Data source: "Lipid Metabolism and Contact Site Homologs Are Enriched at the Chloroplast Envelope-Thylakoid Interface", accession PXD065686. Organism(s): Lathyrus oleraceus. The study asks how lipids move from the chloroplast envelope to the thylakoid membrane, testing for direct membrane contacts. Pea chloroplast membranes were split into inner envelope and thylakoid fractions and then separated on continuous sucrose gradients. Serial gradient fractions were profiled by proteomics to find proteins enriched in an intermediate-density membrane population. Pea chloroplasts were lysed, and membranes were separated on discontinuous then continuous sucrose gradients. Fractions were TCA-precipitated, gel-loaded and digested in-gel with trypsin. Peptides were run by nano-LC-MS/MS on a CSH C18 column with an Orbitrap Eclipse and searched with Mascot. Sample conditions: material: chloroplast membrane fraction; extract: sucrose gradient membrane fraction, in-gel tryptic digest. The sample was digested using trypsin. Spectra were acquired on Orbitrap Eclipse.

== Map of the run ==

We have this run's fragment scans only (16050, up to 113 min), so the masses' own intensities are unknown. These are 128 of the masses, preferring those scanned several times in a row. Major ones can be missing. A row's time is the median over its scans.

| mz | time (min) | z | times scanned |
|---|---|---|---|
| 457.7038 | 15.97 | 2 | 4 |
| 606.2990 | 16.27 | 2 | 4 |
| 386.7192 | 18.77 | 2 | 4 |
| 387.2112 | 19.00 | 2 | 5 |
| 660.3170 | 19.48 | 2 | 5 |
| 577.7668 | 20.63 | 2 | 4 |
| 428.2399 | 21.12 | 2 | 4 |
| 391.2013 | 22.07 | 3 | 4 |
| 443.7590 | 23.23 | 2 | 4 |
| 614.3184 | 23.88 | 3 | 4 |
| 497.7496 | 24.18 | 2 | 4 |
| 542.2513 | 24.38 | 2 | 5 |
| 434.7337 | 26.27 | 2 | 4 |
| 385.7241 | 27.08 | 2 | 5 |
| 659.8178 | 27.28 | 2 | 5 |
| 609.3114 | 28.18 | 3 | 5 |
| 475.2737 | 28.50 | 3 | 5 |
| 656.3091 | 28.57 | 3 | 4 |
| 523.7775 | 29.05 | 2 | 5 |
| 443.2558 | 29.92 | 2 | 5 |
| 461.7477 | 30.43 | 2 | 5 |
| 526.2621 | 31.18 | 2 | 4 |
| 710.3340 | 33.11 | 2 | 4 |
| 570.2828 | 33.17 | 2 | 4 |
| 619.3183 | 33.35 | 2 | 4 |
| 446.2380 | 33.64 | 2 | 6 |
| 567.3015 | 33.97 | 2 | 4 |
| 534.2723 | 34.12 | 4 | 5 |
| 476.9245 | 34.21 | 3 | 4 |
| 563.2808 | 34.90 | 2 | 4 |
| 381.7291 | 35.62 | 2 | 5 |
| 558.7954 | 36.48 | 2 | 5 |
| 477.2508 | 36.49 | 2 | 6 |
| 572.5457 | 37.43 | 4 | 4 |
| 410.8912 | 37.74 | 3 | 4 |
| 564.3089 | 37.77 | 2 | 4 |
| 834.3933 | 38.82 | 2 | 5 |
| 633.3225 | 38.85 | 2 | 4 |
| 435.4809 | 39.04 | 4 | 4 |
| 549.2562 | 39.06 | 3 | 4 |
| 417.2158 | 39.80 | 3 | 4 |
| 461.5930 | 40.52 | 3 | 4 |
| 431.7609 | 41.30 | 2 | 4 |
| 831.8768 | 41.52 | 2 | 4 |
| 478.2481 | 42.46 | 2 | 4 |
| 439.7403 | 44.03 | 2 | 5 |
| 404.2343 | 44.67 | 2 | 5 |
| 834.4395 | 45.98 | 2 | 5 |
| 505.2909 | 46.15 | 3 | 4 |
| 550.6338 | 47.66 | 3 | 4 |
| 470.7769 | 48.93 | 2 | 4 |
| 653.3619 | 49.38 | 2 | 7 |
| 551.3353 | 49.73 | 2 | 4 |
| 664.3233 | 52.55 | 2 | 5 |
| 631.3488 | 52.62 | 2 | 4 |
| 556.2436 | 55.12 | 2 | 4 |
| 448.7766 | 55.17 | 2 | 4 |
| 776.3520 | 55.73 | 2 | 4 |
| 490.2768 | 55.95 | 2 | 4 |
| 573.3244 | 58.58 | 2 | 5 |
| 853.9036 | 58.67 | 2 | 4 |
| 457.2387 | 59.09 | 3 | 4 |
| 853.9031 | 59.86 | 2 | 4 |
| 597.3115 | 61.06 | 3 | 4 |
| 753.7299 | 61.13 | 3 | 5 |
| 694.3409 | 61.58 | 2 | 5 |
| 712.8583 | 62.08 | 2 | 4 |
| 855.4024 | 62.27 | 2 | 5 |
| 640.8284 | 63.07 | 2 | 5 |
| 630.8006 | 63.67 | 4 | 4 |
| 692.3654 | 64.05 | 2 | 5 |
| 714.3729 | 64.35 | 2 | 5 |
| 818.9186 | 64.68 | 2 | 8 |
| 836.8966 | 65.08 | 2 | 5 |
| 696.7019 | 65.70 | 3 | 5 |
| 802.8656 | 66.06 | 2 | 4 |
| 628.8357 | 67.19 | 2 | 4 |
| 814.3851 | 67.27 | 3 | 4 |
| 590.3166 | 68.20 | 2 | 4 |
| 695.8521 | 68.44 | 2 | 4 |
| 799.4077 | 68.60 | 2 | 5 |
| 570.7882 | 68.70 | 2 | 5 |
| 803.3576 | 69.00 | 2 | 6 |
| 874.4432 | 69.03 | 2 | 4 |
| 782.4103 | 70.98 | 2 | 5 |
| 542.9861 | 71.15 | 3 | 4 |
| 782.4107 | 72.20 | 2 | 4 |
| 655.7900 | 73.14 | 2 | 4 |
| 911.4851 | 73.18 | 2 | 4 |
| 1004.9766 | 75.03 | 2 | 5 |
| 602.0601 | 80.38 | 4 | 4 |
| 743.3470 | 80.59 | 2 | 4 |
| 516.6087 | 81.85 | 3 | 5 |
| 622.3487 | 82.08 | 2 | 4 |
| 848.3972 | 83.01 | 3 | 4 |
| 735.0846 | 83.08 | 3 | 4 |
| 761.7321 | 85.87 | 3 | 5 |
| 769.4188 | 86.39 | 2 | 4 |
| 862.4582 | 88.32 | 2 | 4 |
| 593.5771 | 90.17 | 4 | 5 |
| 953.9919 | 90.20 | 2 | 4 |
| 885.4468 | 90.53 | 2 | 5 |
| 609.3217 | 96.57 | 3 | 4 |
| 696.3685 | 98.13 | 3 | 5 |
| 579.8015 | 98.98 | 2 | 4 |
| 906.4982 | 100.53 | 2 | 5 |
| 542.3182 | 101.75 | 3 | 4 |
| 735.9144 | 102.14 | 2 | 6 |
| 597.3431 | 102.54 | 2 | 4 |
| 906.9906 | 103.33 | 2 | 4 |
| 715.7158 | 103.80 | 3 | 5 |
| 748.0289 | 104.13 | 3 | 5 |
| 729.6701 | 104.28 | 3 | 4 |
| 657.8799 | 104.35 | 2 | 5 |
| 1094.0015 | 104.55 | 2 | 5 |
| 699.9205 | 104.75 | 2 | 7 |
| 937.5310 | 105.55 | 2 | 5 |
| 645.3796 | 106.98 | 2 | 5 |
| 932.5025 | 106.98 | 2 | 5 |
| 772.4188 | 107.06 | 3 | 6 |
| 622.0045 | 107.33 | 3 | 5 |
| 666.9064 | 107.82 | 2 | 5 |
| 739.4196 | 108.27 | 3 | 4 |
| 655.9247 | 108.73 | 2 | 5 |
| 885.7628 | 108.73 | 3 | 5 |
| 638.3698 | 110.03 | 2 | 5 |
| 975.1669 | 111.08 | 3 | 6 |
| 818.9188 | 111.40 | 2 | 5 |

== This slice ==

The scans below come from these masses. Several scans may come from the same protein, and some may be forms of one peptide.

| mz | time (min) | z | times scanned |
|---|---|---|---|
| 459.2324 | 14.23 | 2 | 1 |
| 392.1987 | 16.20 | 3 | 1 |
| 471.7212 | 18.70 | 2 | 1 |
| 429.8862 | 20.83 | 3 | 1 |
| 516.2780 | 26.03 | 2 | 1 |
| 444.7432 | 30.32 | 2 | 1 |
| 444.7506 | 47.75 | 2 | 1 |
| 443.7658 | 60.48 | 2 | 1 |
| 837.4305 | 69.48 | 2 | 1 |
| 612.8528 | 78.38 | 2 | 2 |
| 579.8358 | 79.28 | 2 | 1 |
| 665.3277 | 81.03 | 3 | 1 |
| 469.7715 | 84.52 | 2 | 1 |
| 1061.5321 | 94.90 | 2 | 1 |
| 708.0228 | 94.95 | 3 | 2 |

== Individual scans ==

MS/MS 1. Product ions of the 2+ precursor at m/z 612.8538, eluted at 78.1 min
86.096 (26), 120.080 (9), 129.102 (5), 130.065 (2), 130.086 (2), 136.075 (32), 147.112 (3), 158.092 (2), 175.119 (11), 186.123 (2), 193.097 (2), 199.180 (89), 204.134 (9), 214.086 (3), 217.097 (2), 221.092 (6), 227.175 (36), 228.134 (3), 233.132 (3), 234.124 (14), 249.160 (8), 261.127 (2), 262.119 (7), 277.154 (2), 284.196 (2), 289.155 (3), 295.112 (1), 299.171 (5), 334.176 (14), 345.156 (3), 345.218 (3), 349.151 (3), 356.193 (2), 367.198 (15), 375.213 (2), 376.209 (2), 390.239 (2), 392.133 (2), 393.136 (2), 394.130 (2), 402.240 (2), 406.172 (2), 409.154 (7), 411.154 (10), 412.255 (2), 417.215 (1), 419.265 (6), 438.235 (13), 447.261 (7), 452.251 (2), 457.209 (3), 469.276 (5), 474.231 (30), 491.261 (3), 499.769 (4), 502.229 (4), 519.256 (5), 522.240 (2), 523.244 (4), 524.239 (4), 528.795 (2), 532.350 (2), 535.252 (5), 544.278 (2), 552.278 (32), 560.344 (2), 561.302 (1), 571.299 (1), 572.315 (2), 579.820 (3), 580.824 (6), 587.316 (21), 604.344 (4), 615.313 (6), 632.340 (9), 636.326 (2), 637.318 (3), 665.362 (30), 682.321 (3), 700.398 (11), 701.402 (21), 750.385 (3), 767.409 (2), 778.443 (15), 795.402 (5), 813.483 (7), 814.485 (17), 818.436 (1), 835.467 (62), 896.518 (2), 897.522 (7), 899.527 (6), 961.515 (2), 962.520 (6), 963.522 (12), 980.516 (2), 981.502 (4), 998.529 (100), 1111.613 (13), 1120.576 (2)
Peptide candidates:
1. ILYGLINAYGK - 99%
Protein: DEAD-box ATP-dependent RNA helicase 3 (KIW84_064259, A0A9D4WDV2)
Fragment assignments: 86.096 (imm. L/I), 129.102 (y1-H2O), 130.086 (y1-NH3), 136.075 (imm. Y), 147.112 (y1), 186.123 (y2-H2O), 193.097 (int(YG-CO)), 199.180 (a2), 204.134 (y2), 221.092 (int(YG)), 227.175 (b2), 228.134 (int(IN)), 249.160 (int(LY-CO)), 277.154 (int(LY)), 284.196 (int(GLI)), 299.171 (int(INA)), 334.176 (int(LYG)), 349.151 (int(NAY)), 367.198 (y3), 390.239 (b3), 406.172 (int(NAYG)), 412.255 (int(LINA)), 419.265 (a4), 438.235 (y4), 447.261 (b4), 491.261 (y9-NH3 2+), 499.769 (y9 2+), 532.350 (a5), 535.252 (y5-NH3), 552.278 (y5), 560.344 (b5), 604.344 (prec-NH3 2+), 665.362 (y6), 778.443 (y7), 818.436 (y8-NH3), 835.467 (y8), 981.502 (y9-NH3), 998.529 (y9), 1111.613 (y10)
Probable co-eluting peptide: NFM(ox)LLLPSDR, 2+, precursor 611.32. Ions: 175.119 (y1), 262.119 (b2), 409.154 (b3), 474.231 (y4), 522.240 (b4), 587.316 (y5), 700.398 (y6), 813.483 (y7)

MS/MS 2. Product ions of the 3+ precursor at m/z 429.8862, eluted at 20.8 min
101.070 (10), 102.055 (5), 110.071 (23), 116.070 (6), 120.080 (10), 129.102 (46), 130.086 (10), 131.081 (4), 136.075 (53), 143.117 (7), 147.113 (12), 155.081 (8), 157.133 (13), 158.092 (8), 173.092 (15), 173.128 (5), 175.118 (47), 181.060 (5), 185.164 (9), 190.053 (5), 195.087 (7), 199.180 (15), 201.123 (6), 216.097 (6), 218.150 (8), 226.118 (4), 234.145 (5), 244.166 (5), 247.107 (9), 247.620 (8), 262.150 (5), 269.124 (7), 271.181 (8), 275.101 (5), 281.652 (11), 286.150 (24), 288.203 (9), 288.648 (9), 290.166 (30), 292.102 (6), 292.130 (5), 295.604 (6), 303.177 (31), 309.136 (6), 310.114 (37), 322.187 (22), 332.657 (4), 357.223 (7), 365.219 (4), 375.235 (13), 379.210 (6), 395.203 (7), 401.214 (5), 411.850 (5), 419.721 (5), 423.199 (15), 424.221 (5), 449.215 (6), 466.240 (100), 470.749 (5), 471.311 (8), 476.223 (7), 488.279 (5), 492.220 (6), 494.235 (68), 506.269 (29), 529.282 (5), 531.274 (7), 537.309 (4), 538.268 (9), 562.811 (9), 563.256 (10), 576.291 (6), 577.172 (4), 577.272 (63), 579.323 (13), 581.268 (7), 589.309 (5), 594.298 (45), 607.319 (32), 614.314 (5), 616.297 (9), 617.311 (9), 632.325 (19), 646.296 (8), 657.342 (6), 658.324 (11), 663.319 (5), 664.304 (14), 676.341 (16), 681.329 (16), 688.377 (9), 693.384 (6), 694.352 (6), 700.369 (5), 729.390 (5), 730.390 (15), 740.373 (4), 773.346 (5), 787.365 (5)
Peptide candidates:
1. ALHGDISQYQR - 99%
Protein: DEAD-box ATP-dependent RNA helicase 3 (KIW84_064259, A0A9D4WDV2)
Fragment assignments: 101.070 (imm. Q), 110.071 (imm. H), 136.075 (imm. Y), 157.133 (a2), 158.092 (y1-NH3), 173.128 (int(IS-CO)), 175.118 (y1), 195.087 (int(HG)), 201.123 (int(IS)), 216.097 (int(SQ)), 247.620 (b5 2+), 286.150 (y2-NH3), 292.130 (int(QY)), 303.177 (y2), 310.114 (int(HGD)), 322.187 (b3), 332.657 (y5-NH3 2+), 379.210 (b4), 423.199 (int(LHGD)), 449.215 (y3-NH3), 466.240 (y3), 476.223 (b5-H2O), 494.235 (b5), 576.291 (y4-H2O), 577.272 (y4-NH3), 579.323 (a6), 589.309 (b6-H2O), 594.298 (y4), 607.319 (b6), 663.319 (y5-H2O), 664.304 (y5-NH3), 676.341 (b7-H2O), 681.329 (y5), 694.352 (b7)

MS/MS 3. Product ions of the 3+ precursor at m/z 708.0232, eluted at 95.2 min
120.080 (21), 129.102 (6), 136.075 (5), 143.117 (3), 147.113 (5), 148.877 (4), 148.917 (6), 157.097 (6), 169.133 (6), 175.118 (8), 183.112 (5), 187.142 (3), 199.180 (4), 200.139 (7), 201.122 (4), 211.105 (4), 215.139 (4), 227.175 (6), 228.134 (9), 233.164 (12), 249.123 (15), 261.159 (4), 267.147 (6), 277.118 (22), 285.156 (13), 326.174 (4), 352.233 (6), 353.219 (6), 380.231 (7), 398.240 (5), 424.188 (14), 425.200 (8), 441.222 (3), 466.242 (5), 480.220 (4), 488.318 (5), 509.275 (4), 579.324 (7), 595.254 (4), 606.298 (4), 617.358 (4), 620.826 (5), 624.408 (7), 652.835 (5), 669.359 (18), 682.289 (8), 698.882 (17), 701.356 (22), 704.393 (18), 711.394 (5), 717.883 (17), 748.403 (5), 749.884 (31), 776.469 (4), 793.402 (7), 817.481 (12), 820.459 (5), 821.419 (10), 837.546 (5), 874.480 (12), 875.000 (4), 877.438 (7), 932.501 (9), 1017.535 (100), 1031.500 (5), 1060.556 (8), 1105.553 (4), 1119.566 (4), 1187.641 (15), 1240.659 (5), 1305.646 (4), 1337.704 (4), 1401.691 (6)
Peptide candidates:
1. FEFISPPPM(ox)QDLSEISIR - 99%
Protein: DEAD-box ATP-dependent RNA helicase 3 (KIW84_064259, A0A9D4WDV2)
Fragment assignments: 120.080 (imm. F), 175.118 (y1), 249.123 (a2), 277.118 (b2), 424.188 (b3), 488.318 (y4), 606.298 (b5-H2O), 617.358 (y5), 620.826 (y11-CH4SO 2+), 652.835 (y11 2+), 669.359 (y12-CH4SO 2+), 682.289 (int(PPPM(ox)QD)), 701.356 (y12 2+), 704.393 (y6), 717.883 (y13-CH4SO 2+), 749.884 (y13 2+), 793.402 (y14 2+), 817.481 (y7), 932.501 (y8), 1060.556 (y9), 1240.659 (y11-CH4SO), 1337.704 (y12-CH4SO), 1401.691 (y12)

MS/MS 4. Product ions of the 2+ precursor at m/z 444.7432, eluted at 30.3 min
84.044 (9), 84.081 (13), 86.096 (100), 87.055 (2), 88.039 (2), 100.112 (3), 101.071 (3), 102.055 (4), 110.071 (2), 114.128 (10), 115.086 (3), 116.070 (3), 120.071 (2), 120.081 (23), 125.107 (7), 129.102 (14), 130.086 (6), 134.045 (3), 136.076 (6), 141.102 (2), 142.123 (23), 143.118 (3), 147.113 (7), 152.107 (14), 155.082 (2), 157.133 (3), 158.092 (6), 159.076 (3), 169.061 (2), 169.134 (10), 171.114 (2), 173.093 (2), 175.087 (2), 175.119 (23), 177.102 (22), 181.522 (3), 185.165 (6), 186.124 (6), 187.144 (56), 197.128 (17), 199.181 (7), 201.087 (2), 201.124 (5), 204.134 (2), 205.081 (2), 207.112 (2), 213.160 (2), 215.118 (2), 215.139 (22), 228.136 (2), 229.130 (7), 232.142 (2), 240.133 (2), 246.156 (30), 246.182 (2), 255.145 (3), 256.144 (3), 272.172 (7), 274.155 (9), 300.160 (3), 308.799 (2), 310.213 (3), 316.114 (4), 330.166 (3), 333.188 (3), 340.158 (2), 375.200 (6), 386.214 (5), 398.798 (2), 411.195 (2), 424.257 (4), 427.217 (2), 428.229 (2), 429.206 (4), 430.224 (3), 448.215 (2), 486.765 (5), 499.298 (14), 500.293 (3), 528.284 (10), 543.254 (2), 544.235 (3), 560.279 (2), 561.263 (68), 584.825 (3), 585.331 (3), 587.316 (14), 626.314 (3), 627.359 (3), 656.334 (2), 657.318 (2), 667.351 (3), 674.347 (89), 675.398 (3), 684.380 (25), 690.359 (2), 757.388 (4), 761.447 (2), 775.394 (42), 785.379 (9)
Peptide candidates:
1. LTLDAEAR - 99%
Protein: 5-formyltetrahydrofolate cyclo-ligase-like protein COG0212 (KIW84_012589, A0A9D5BIC3)
Fragment assignments: 84.044 (imm. E-H2O), 86.096 (imm. L/I), 88.039 (imm. D), 102.055 (imm. E), 158.092 (y1-NH3), 173.093 (int(AE-CO)), 175.119 (y1), 187.144 (a2), 197.128 (b2-H2O), 201.087 (int(AE)), 215.139 (b2), 229.130 (y2-NH3), 246.156 (y2), 310.213 (b3-H2O), 316.114 (int(DAE)), 330.166 (int(TLD)), 375.200 (y3), 428.229 (y4-H2O), 429.206 (y4-NH3), 543.254 (y5-H2O), 544.235 (y5-NH3), 561.263 (y5), 656.334 (y6-H2O), 657.318 (y6-NH3), 674.347 (y6), 757.388 (y7-H2O), 775.394 (y7)

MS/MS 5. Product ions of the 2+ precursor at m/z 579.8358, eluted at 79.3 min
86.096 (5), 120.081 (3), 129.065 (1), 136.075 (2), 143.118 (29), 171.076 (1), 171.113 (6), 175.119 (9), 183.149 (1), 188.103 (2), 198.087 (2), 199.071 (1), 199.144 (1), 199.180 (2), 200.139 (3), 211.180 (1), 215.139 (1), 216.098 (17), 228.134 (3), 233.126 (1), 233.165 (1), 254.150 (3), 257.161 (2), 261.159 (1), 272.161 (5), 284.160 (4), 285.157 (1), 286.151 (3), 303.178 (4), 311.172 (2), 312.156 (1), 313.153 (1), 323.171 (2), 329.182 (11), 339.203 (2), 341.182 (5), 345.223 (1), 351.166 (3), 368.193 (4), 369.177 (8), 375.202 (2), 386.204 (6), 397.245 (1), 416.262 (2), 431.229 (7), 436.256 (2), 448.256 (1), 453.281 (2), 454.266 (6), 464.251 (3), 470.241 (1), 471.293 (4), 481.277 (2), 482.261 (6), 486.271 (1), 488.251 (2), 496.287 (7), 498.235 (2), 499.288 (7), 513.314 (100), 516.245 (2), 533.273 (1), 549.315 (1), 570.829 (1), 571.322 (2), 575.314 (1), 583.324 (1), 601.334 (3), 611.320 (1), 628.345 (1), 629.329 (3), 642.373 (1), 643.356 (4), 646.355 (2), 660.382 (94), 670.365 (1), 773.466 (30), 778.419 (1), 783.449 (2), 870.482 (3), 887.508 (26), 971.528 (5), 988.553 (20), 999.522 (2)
Peptide candidates:
1. GITNLFPIQR - 99%
Protein: DEAD-box ATP-dependent RNA helicase 3 (KIW84_064259, A0A9D4WDV2)
Fragment assignments: 86.096 (imm. L/I), 120.081 (imm. F), 143.118 (a2), 171.113 (b2), 175.119 (y1), 188.103 (int(TN-CO)), 198.087 (int(TN-H2O)), 200.139 (int(NL-CO)), 215.139 (int(IT)), 216.098 (int(TN)), 228.134 (int(NL)), 233.165 (int(LF-CO)), 254.150 (b3-H2O), 261.159 (int(LF)), 272.161 (b3), 286.151 (y2-NH3), 303.178 (y2), 311.172 (int(ITN-H2O)), 329.182 (int(ITN)), 339.203 (int(PIQ)), 368.193 (b4-H2O), 369.177 (b4-NH3), 375.202 (int(NLF)), 386.204 (b4), 416.262 (y3), 471.293 (a5), 481.277 (b5-H2O), 482.261 (b5-NH3), 486.271 (y8-NH3 2+), 496.287 (y4-NH3), 499.288 (b5), 513.314 (y4), 570.829 (prec-H2O 2+), 571.322 (prec-NH3 2+), 628.345 (b6-H2O), 629.329 (b6-NH3), 643.356 (y5-NH3), 646.355 (b6), 660.382 (y5), 773.466 (y6), 870.482 (y7-NH3), 887.508 (y7), 971.528 (y8-NH3), 988.553 (y8)

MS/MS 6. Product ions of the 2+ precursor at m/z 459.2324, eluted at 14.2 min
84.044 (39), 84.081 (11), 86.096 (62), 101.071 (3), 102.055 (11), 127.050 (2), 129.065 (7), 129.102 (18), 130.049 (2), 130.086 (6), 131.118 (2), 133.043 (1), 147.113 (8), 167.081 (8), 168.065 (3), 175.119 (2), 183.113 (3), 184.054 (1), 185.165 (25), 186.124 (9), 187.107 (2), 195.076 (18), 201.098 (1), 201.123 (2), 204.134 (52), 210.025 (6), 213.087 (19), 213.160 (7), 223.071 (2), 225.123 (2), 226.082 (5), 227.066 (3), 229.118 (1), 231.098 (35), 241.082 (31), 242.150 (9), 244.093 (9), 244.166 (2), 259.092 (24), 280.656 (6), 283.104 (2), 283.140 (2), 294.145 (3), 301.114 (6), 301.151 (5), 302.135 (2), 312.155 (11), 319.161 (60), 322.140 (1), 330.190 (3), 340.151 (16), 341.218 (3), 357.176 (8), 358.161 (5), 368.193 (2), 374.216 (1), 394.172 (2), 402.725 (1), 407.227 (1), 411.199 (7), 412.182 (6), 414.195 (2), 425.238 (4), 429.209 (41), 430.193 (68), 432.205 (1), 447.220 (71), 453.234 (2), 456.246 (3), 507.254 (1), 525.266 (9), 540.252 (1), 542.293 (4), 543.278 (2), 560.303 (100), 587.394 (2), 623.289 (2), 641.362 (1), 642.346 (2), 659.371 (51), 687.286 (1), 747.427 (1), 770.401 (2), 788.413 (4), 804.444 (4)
Peptide candidates:
1. EEVIQDGK - 99%
Protein: Thylakoid membrane protein slr0575 (KIW84_011567, A0A9D5BFD0)
Fragment assignments: 84.044 (imm. E-H2O), 84.081 (imm. K-NH3), 86.096 (imm. L/I), 101.071 (imm. Q), 102.055 (a1), 129.102 (y1-H2O), 130.086 (y1-NH3), 147.113 (y1), 185.165 (int(VI-CO)), 186.124 (y2-H2O), 187.107 (y2-NH3), 201.123 (int(EV-CO)), 204.134 (y2), 213.160 (int(VI)), 229.118 (int(EV)), 231.098 (a2), 241.082 (b2-H2O), 242.150 (int(IQ)), 244.093 (int(QD)), 259.092 (b2), 280.656 (y5 2+), 301.114 (int(QDG)), 301.151 (y3-H2O), 302.135 (y3-NH3), 319.161 (y3), 330.190 (y6 2+), 340.151 (b3-H2O), 341.218 (int(VIQ)), 357.176 (int(IQD)), 358.161 (b3), 429.209 (y4-H2O), 430.193 (y4-NH3), 447.220 (y4), 453.234 (b4-H2O), 456.246 (int(VIQD)), 542.293 (y5-H2O), 543.278 (y5-NH3), 560.303 (y5), 641.362 (y6-H2O), 642.346 (y6-NH3), 659.371 (y6), 770.401 (y7-H2O), 788.413 (y7)

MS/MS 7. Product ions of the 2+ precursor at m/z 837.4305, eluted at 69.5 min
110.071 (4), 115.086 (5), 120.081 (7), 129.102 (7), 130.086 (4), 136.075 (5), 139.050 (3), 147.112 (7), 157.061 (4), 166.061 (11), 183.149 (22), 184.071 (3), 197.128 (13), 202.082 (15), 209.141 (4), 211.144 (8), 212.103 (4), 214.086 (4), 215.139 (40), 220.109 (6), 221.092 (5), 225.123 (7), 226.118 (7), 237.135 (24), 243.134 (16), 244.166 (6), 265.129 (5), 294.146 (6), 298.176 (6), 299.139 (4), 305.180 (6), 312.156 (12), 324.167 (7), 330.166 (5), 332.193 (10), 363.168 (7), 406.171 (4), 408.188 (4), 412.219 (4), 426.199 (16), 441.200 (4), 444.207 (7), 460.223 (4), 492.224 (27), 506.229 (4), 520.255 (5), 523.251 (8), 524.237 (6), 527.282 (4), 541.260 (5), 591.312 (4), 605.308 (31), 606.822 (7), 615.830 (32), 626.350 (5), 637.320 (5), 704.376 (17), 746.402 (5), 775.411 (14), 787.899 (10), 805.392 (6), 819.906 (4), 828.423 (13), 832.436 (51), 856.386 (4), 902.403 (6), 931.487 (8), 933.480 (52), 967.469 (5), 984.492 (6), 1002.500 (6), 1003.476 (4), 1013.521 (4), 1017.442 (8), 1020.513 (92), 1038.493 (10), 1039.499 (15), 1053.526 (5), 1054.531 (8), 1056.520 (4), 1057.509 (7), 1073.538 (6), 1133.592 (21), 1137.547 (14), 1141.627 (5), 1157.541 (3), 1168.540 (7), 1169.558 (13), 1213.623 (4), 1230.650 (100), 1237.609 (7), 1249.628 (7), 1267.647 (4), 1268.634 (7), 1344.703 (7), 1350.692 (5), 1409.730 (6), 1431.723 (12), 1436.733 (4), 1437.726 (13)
Peptide candidates:
1. EISNPLSTGAVLC(cam)GQK - 99%
Protein: FAD-binding FR-type domain-containing protein (KIW84_065957, A0A9D5AAH0)
Fragment assignments: 129.102 (y1-H2O), 130.086 (y1-NH3), 147.112 (y1), 183.149 (int(PL-CO)), 184.071 (int(SN-H2O)), 202.082 (int(SN)), 211.144 (int(PL)), 212.103 (int(NP)), 215.139 (a2), 225.123 (b2-H2O), 243.134 (b2), 298.176 (int(PLS)), 312.156 (b3-H2O), 330.166 (b3), 332.193 (y3), 412.219 (int(ISNP)), 426.199 (b4-H2O), 444.207 (b4), 492.224 (y4), 523.251 (b5-H2O), 524.237 (b5-NH3), 527.282 (int(PLSTGA)), 541.260 (b5), 605.308 (y5), 606.822 (y12-H2O 2+), 615.830 (y12 2+), 637.320 (b6-NH3), 704.376 (y6), 775.411 (y7), 828.423 (prec-H2O 2+), 832.436 (y8), 933.480 (y9), 1002.500 (y10-H2O), 1003.476 (y10-NH3), 1020.513 (y10), 1133.592 (y11), 1213.623 (y12-NH3), 1230.650 (y12), 1344.703 (y13), 1431.723 (y14)

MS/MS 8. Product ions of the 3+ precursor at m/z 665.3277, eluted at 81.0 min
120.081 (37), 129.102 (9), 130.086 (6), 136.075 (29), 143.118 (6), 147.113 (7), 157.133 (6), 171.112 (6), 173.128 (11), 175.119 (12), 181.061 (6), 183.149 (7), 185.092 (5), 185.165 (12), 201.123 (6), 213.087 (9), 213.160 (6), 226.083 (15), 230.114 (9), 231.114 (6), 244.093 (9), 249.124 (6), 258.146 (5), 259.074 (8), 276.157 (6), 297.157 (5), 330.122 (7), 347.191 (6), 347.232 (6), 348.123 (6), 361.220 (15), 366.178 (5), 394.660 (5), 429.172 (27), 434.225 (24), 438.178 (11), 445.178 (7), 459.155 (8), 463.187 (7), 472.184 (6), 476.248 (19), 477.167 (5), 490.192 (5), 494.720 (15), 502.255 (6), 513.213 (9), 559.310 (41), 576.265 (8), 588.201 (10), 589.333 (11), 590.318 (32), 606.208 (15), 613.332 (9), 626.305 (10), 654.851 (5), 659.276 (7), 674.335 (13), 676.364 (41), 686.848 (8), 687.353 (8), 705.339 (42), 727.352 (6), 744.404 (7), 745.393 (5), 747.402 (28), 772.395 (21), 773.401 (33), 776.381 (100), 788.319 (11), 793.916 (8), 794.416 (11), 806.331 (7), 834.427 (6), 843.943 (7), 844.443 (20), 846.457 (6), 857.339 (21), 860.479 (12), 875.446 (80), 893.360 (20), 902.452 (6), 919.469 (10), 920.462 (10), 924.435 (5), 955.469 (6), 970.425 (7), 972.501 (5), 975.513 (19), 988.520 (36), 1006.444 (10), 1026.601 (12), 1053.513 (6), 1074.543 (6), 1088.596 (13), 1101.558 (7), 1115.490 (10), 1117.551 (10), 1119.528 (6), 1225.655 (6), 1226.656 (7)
Peptide candidates:
1. EM(ox)AEEVTSILVADGVSAEK - 99%
Protein: FAD-binding FR-type domain-containing protein (KIW84_065957, A0A9D5AAH0)
Fragment assignments: 129.102 (y1-H2O), 130.086 (y1-NH3), 147.113 (y1), 213.087 (b2-CH4SO), 258.146 (y2-H2O), 259.074 (b2-H2O), 276.157 (y2), 347.191 (y3), 348.123 (b3), 434.225 (y4), 459.155 (b4-H2O), 477.167 (b4), 588.201 (b5-H2O), 590.318 (y6), 606.208 (b5), 705.339 (y7), 776.381 (y8), 788.319 (b7-H2O), 806.331 (b7), 875.446 (y9), 893.360 (b8), 1006.444 (b9), 1119.528 (b10)
Probable co-eluting peptide: ENYTIM(ox)HLDLASLDSVR, 3+, precursor 665.00. Ions: 175.119 (y1), 244.093 (b2), 361.220 (y3), 476.248 (y4), 589.333 (y5), 676.364 (y6), 747.402 (y7), 975.513 (y9), 1088.596 (y10), 1225.655 (y11)

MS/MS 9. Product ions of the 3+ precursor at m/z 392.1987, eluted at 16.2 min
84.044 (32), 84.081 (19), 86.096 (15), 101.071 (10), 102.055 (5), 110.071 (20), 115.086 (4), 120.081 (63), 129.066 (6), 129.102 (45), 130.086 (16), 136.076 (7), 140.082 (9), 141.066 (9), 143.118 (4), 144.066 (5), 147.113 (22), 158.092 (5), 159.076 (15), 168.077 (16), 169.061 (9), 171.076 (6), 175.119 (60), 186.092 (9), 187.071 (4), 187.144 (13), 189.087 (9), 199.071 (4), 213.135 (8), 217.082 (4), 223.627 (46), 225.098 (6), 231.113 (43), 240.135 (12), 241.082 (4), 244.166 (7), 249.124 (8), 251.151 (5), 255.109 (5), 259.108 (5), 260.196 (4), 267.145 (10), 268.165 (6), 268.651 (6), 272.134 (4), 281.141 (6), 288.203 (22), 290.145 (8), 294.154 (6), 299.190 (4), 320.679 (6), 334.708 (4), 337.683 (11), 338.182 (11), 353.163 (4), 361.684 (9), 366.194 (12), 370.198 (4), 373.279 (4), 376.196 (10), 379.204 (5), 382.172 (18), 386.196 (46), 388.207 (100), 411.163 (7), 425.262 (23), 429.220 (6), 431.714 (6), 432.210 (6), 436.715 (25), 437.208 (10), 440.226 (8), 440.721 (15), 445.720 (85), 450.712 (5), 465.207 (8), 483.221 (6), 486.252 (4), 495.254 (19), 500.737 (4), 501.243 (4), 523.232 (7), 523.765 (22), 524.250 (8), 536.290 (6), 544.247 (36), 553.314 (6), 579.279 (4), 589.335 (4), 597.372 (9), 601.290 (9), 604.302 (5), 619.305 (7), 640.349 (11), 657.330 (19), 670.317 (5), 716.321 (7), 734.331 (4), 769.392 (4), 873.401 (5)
Peptide candidates:
1. QGVDTLDRDR - 99%
Protein: DEAD-box ATP-dependent RNA helicase 3 (KIW84_064259, A0A9D4WDV2)
Fragment assignments: 84.044 (imm. Q-NH3), 86.096 (imm. L/I), 101.071 (a1), 158.092 (a2), 168.077 (b2-H2O), 169.061 (b2-NH3), 175.119 (y1), 189.087 (int(DT-CO)), 199.071 (int(DT-H2O)), 217.082 (int(DT)), 223.627 (y3 2+), 267.145 (b3-H2O), 272.134 (y2-H2O), 281.141 (y4 2+), 290.145 (y2), 337.683 (y5 2+), 379.204 (y6-H2O 2+), 382.172 (b4-H2O), 386.196 (prec-H2O 3+), 388.207 (y6 2+), 429.220 (y3-NH3), 436.715 (y7-H2O 2+), 437.208 (y7-NH3 2+), 445.720 (y7 2+), 483.221 (b5-H2O), 486.252 (y8-H2O 2+), 495.254 (y8 2+), 500.737 (b9 2+), 501.243 (b9 2+ M+1), 523.765 (y9 2+), 544.247 (y4-NH3), 657.330 (y5-NH3), 873.401 (y7-NH3)

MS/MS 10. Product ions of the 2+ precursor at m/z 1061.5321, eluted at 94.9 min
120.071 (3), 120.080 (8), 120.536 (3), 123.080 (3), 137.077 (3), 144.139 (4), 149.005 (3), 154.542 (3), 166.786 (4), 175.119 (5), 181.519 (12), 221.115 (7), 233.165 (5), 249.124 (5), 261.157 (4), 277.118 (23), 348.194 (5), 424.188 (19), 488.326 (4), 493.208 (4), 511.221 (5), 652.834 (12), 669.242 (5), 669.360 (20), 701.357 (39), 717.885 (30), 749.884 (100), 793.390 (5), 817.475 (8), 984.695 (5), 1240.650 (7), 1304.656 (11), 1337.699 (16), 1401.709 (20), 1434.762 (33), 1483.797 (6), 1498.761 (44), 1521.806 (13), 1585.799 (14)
The same neutral mass as scan 3, at another charge and at about the same time. Recurring here: that scan's b2, b3, y1, y7, y11 2+, y12, y12 2+ and y13 2+.
Peptide candidates:
1. FEFISPPPM(ox)QDLSEISIR - 99%
Protein: DEAD-box ATP-dependent RNA helicase 3 (KIW84_064259, A0A9D4WDV2)
Fragment assignments: 120.080 (imm. F), 175.119 (y1), 249.124 (a2), 277.118 (b2), 348.194 (int(FIS)), 424.188 (b3), 652.834 (y11 2+), 669.360 (y12-CH4SO 2+), 701.357 (y12 2+), 717.885 (y13-CH4SO 2+), 749.884 (y13 2+), 817.475 (y7), 1240.650 (y11-CH4SO), 1304.656 (y11), 1401.709 (y12), 1434.762 (y13-CH4SO), 1498.761 (y13), 1585.799 (y14)

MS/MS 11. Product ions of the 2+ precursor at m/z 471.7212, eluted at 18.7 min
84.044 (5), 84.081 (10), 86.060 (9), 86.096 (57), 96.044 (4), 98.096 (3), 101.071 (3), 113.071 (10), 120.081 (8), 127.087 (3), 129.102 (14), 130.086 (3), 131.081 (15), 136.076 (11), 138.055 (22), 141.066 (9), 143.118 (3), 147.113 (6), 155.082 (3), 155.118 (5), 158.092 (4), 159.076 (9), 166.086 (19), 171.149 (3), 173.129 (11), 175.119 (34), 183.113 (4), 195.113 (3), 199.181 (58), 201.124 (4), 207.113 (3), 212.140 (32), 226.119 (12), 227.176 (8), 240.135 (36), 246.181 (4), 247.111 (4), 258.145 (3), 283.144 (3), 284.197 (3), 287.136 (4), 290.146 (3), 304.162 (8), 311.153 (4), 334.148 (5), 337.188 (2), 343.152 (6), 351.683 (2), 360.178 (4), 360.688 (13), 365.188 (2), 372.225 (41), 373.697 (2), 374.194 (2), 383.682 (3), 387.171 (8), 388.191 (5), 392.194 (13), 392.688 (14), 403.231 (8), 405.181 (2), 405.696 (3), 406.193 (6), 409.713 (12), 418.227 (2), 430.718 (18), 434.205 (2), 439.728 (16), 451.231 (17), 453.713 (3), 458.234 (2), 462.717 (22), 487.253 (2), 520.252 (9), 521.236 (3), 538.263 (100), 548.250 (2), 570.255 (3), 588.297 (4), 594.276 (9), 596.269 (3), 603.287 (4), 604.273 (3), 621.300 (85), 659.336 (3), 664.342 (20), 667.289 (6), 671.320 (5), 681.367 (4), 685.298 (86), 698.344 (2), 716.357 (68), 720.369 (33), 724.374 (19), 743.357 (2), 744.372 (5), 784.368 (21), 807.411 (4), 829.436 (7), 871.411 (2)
Peptide candidates:
1. GTVM(ox)SFER - 99%
Protein: DEAD-box ATP-dependent RNA helicase 3 (KIW84_064259, A0A9D4WDV2)
Fragment assignments: 84.044 (imm. E-H2O), 120.081 (imm. F), 131.081 (a2), 141.066 (b2-H2O), 158.092 (y1-NH3), 159.076 (b2), 175.119 (y1), 240.135 (b3-H2O), 258.145 (b3), 287.136 (y2-NH3), 304.162 (y2), 311.153 (y5-CH4SO 2+), 334.148 (y5-H2O 2+), 343.152 (y5 2+), 360.688 (y6-CH4SO 2+), 383.682 (y6-H2O 2+), 387.171 (b4-H2O), 392.688 (y6 2+), 405.181 (b4), 434.205 (y3-NH3), 451.231 (y3), 462.717 (prec-H2O 2+), 520.252 (y4-H2O), 521.236 (y4-NH3), 538.263 (y4), 621.300 (y5-CH4SO), 667.289 (y5-H2O), 685.298 (y5), 720.369 (y6-CH4SO), 784.368 (y6)
Probable co-eluting peptide: LIGATDPQK, 2+, precursor 471.77. Ions: 147.113 (y1), 227.176 (b2), 284.197 (b3), 372.225 (y3), 487.253 (y4), 588.297 (y5), 659.336 (y6), 716.357 (y7)

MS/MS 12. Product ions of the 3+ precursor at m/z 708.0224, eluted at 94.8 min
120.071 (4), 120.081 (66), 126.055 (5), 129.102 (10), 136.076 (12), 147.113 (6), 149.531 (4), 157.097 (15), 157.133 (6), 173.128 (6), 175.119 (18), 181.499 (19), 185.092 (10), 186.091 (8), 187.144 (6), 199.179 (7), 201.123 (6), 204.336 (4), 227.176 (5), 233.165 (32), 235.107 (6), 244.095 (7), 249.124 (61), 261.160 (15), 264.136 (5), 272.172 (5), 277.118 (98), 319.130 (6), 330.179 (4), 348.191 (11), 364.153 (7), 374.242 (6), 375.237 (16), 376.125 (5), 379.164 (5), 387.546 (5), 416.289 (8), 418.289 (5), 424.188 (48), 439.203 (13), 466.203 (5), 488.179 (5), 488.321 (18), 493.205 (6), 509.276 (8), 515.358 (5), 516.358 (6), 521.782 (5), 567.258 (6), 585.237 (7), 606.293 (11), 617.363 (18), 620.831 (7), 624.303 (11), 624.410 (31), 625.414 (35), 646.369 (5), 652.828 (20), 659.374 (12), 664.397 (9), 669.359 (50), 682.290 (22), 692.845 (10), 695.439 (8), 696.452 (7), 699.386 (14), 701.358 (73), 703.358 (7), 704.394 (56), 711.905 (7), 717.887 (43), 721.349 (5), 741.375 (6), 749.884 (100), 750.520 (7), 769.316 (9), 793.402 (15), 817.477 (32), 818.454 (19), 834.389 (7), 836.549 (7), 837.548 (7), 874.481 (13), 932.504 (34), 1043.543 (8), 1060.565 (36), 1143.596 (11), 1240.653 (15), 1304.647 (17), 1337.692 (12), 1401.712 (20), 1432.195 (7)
Same precursor as scan 3 and at about the same time. The peaks in common include scan 3's y7, y8, y9, y11 2+, y12, y12 2+, y13 2+ and y14 2+.
Peptide candidates:
1. FEFISPPPM(ox)QDLSEISIR - 99%
Protein: DEAD-box ATP-dependent RNA helicase 3 (KIW84_064259, A0A9D4WDV2)
Fragment assignments: 120.081 (imm. F), 157.097 (int(SP-CO)), 173.128 (int(IS-CO)), 175.119 (y1), 185.092 (int(SP)), 201.123 (int(IS)), 233.165 (int(FI-CO)), 244.095 (int(QD)), 249.124 (a2), 261.160 (int(FI)), 277.118 (b2), 330.179 (int(FIS-H2O)), 348.191 (int(FIS)), 375.237 (y3), 424.188 (b3), 439.203 (int(PPPM(ox))), 488.179 (int(PM(ox)QD)), 488.321 (y4), 521.782 (y9-H2O 2+), 567.258 (int(PPPM(ox)Q)), 585.237 (int(PPM(ox)QD)), 606.293 (b5-H2O), 617.363 (y5), 620.831 (y11-CH4SO 2+), 624.303 (b5), 652.828 (y11 2+), 669.359 (y12-CH4SO 2+), 682.290 (int(PPPM(ox)QD)), 692.845 (y12-NH3 2+), 701.358 (y12 2+), 704.394 (y6), 717.887 (y13-CH4SO 2+), 721.349 (b6), 741.375 (y13-NH3 2+), 749.884 (y13 2+), 793.402 (y14 2+), 817.477 (y7), 932.504 (y8), 1043.543 (y9-NH3), 1060.565 (y9), 1143.596 (y10-CH4SO), 1240.653 (y11-CH4SO), 1304.647 (y11), 1401.712 (y12)

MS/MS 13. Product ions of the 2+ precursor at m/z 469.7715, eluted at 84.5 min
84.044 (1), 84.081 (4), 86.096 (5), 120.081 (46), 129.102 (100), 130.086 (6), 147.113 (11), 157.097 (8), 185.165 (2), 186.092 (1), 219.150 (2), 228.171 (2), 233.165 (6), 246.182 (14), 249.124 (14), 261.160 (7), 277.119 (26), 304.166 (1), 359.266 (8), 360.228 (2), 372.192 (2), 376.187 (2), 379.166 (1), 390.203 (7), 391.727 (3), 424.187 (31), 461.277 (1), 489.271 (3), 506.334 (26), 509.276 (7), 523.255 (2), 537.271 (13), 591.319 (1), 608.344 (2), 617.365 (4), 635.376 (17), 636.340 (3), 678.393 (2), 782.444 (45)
Peptide candidates:
1. GVFEFLVK - 99%
Protein: FAD-binding FR-type domain-containing protein (KIW84_065957, A0A9D5AAH0)
Fragment assignments: 84.044 (imm. E-H2O), 84.081 (imm. K-NH3), 86.096 (imm. L/I), 120.081 (imm. F), 129.102 (a2), 130.086 (y1-NH3), 147.113 (y1), 157.097 (b2), 228.171 (y2-H2O), 233.165 (int(FL-CO)), 246.182 (y2), 249.124 (int(FE-CO)), 261.160 (int(FL)), 277.119 (int(FE)), 304.166 (b3), 359.266 (y3), 360.228 (int(FLV)), 372.192 (int(EFL-H2O)), 376.187 (int(VFE)), 390.203 (int(EFL)), 391.727 (y6 2+), 424.187 (int(FEF)), 489.271 (int(EFLV)), 506.334 (y4), 523.255 (int(VFEF)), 537.271 (int(FEFL)), 617.365 (y5-H2O), 635.376 (y5), 782.444 (y6)

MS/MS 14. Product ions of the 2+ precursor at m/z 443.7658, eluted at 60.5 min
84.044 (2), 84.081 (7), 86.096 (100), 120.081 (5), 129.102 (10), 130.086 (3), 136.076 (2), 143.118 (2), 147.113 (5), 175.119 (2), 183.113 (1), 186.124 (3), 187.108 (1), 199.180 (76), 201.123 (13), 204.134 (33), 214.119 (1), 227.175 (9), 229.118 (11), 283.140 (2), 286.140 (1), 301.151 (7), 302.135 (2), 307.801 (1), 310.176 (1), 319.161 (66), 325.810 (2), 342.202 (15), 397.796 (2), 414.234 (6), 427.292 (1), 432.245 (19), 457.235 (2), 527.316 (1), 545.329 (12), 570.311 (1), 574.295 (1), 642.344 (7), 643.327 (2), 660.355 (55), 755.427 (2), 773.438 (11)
Peptide candidates:
1. LIDLIN(deam)GK - 35%
2. LIDIIN(deam)GK - 30%
3. ILDIIN(deam)GK - 30%
I/L variants: identical fragment masses.
Protein: DEAD-box ATP-dependent RNA helicase 3 (KIW84_064259, A0A9D4WDV2)
Fragment assignments under the best match: 84.081 (imm. K-NH3), 86.096 (imm. L/I), 129.102 (y1-H2O), 130.086 (y1-NH3), 147.113 (y1), 186.124 (y2-H2O), 187.108 (y2-NH3), 199.180 (a2), 201.123 (int(ID-CO)), 204.134 (y2), 227.175 (b2), 229.118 (int(ID)), 286.140 (int(IN(deam)G)), 301.151 (y3-H2O), 302.135 (y3-NH3), 319.161 (y3), 342.202 (b3), 414.234 (y4-H2O), 432.245 (y4), 545.329 (y5), 642.344 (y6-H2O), 643.327 (y6-NH3), 660.355 (y6), 755.427 (y7-H2O), 773.438 (y7)

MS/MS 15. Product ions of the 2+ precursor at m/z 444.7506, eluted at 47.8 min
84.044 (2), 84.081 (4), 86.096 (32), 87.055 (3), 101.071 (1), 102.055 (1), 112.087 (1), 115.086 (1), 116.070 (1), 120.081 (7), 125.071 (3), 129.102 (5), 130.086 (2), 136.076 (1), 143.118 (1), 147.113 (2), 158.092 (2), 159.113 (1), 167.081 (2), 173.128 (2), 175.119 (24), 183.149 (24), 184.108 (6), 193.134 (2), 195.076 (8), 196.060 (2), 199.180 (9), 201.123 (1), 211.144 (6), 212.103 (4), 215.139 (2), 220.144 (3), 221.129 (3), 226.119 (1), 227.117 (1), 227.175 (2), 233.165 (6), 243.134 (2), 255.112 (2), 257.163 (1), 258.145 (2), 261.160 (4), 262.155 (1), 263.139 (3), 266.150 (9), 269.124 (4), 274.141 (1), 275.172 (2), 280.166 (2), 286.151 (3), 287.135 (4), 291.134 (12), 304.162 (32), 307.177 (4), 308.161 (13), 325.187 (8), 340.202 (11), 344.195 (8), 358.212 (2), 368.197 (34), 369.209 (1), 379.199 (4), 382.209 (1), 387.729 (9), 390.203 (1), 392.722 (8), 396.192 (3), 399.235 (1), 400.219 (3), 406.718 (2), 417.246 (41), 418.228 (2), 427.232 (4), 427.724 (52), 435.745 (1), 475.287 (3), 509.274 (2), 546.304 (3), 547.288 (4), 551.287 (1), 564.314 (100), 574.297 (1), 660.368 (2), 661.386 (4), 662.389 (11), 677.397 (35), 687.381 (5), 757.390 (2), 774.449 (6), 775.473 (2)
Peptide candidates:
1. NPIFLER - 99%
Protein: NAD(P)H-quinone oxidoreductase subunit H, chloroplastic (ndhH, A0A0F6NFX6)
Fragment assignments: 84.044 (imm. E-H2O), 86.096 (imm. L/I), 87.055 (a1), 102.055 (imm. E), 112.087 (imm. R-NH3), 120.081 (imm. F), 158.092 (y1-NH3), 175.119 (y1), 183.149 (int(PI-CO)), 184.108 (a2), 195.076 (b2-NH3), 211.144 (int(PI)), 212.103 (b2), 215.139 (int(LE-CO)), 233.165 (int(IF-CO)), 243.134 (int(LE)), 261.160 (int(IF)), 286.151 (y2-H2O), 287.135 (y2-NH3), 304.162 (y2), 307.177 (b3-H2O), 308.161 (b3-NH3), 325.187 (b3), 358.212 (int(PIF)), 387.729 (y6 2+), 390.203 (int(FLE)), 399.235 (y3-H2O), 400.219 (y3-NH3), 417.246 (y3), 435.745 (prec-H2O 2+), 546.304 (y4-H2O), 547.288 (y4-NH3), 564.314 (y4), 660.368 (y5-NH3), 677.397 (y5), 774.449 (y6)

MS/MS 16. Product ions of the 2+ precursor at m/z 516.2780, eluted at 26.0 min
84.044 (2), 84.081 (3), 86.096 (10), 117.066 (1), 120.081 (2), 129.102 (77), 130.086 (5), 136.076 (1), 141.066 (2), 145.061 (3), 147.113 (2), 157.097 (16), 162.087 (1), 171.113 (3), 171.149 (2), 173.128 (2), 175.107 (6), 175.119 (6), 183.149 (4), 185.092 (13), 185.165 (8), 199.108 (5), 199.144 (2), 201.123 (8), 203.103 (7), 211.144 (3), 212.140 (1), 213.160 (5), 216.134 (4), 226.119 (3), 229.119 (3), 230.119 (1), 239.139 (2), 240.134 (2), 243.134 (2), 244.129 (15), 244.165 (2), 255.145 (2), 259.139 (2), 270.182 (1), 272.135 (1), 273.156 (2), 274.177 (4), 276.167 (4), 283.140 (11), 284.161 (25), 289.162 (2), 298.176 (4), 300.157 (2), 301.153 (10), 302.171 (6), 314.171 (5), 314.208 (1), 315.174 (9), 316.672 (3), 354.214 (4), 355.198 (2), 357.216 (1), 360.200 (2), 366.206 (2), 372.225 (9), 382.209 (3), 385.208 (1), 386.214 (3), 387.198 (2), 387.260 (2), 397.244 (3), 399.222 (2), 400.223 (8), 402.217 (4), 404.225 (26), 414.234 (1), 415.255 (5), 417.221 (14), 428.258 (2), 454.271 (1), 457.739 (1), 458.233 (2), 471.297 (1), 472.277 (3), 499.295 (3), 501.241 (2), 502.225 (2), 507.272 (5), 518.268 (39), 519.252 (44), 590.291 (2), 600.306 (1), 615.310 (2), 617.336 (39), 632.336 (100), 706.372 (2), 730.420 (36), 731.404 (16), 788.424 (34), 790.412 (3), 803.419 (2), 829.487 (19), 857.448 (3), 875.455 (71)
Peptide candidates:
1. GVSGVIDQTR - 99%
Protein: GPI inositol-deacylase (KIW84_050019, A0A9D4WHG6)
Fragment assignments: 84.044 (imm. Q-NH3), 86.096 (imm. L/I), 117.066 (int(SG-CO)), 129.102 (a2), 145.061 (int(SG)), 157.097 (b2), 175.119 (y1), 185.165 (int(VI-CO)), 201.123 (int(ID-CO)), 213.160 (int(VI)), 216.134 (a3), 226.119 (b3-H2O), 229.119 (int(ID)), 244.129 (b3), 259.139 (y2-NH3), 270.182 (int(GVI)), 273.156 (a4), 276.167 (y2), 283.140 (b4-H2O), 301.153 (b4), 316.672 (y5 2+), 357.216 (int(SGVI)), 366.206 (y6 2+), 372.225 (a5), 382.209 (b5-H2O), 385.208 (int(GVID)), 386.214 (y3-H2O), 387.198 (y3-NH3), 400.223 (b5), 404.225 (y3), 501.241 (y4-H2O), 502.225 (y4-NH3), 507.272 (prec-H2O 2+), 519.252 (y4), 615.310 (y5-NH3), 632.336 (y5), 731.404 (y6), 788.424 (y7), 875.455 (y8)
Probable co-eluting peptide: TTVLVTGAGGR, 2+, precursor 516.30. Ions: 203.103 (b2), 289.162 (y3), 302.171 (b3), 360.200 (y4), 415.255 (b4), 417.221 (y5), 518.268 (y6), 617.336 (y7), 730.420 (y8), 829.487 (y9)

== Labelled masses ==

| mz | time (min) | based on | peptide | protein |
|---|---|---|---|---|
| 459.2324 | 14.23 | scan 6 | EEVIQDGK | Thylakoid membrane protein slr0575 (A0A9D5BFD0) |
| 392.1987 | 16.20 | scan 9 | QGVDTLDRDR | DEAD-box ATP-dependent RNA helicase 3 (A0A9D4WDV2) |
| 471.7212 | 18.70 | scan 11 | GTVM(ox)SFER | DEAD-box ATP-dependent RNA helicase 3 (A0A9D4WDV2) |
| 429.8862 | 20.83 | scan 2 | ALHGDISQYQR | DEAD-box ATP-dependent RNA helicase 3 (A0A9D4WDV2) |
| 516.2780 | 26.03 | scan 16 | GVSGVIDQTR | GPI inositol-deacylase (A0A9D4WHG6) |
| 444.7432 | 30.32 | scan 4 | LTLDAEAR | 5-formyltetrahydrofolate cyclo-ligase-like protein COG0212 (A0A9D5BIC3) |
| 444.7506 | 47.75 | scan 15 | NPIFLER | ndhH |
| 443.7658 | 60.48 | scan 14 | LIDLIN(deam)GK (I or L uncertain) | DEAD-box ATP-dependent RNA helicase 3 (A0A9D4WDV2) |
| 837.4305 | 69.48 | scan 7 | EISNPLSTGAVLC(cam)GQK | FAD-binding FR-type domain-containing protein (A0A9D5AAH0) |
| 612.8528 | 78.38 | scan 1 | ILYGLINAYGK | DEAD-box ATP-dependent RNA helicase 3 (A0A9D4WDV2) |
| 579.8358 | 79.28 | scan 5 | GITNLFPIQR | DEAD-box ATP-dependent RNA helicase 3 (A0A9D4WDV2) |
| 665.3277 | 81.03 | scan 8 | EM(ox)AEEVTSILVADGVSAEK | FAD-binding FR-type domain-containing protein (A0A9D5AAH0) |
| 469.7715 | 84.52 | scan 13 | GVFEFLVK | FAD-binding FR-type domain-containing protein (A0A9D5AAH0) |
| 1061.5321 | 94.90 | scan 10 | FEFISPPPM(ox)QDLSEISIR | DEAD-box ATP-dependent RNA helicase 3 (A0A9D4WDV2) |
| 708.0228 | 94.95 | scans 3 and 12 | FEFISPPPM(ox)QDLSEISIR | DEAD-box ATP-dependent RNA helicase 3 (A0A9D4WDV2) |

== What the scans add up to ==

- Scans 1, 2, 3, 5, 9, 10, 11, 12 and 14: 7 peptides of DEAD-box ATP-dependent RNA helicase 3 (KIW84_064259, A0A9D4WDV2). These scans cover residues 113-122, 229-236, 330-340, 369-379, 450-457 and 463-490 of its 625 residues.
- Scans 7, 8 and 13: 3 peptides of FAD-binding FR-type domain-containing protein (KIW84_065957, A0A9D5AAH0). These scans cover residues 125-132 and 258-292 of its 297 residues.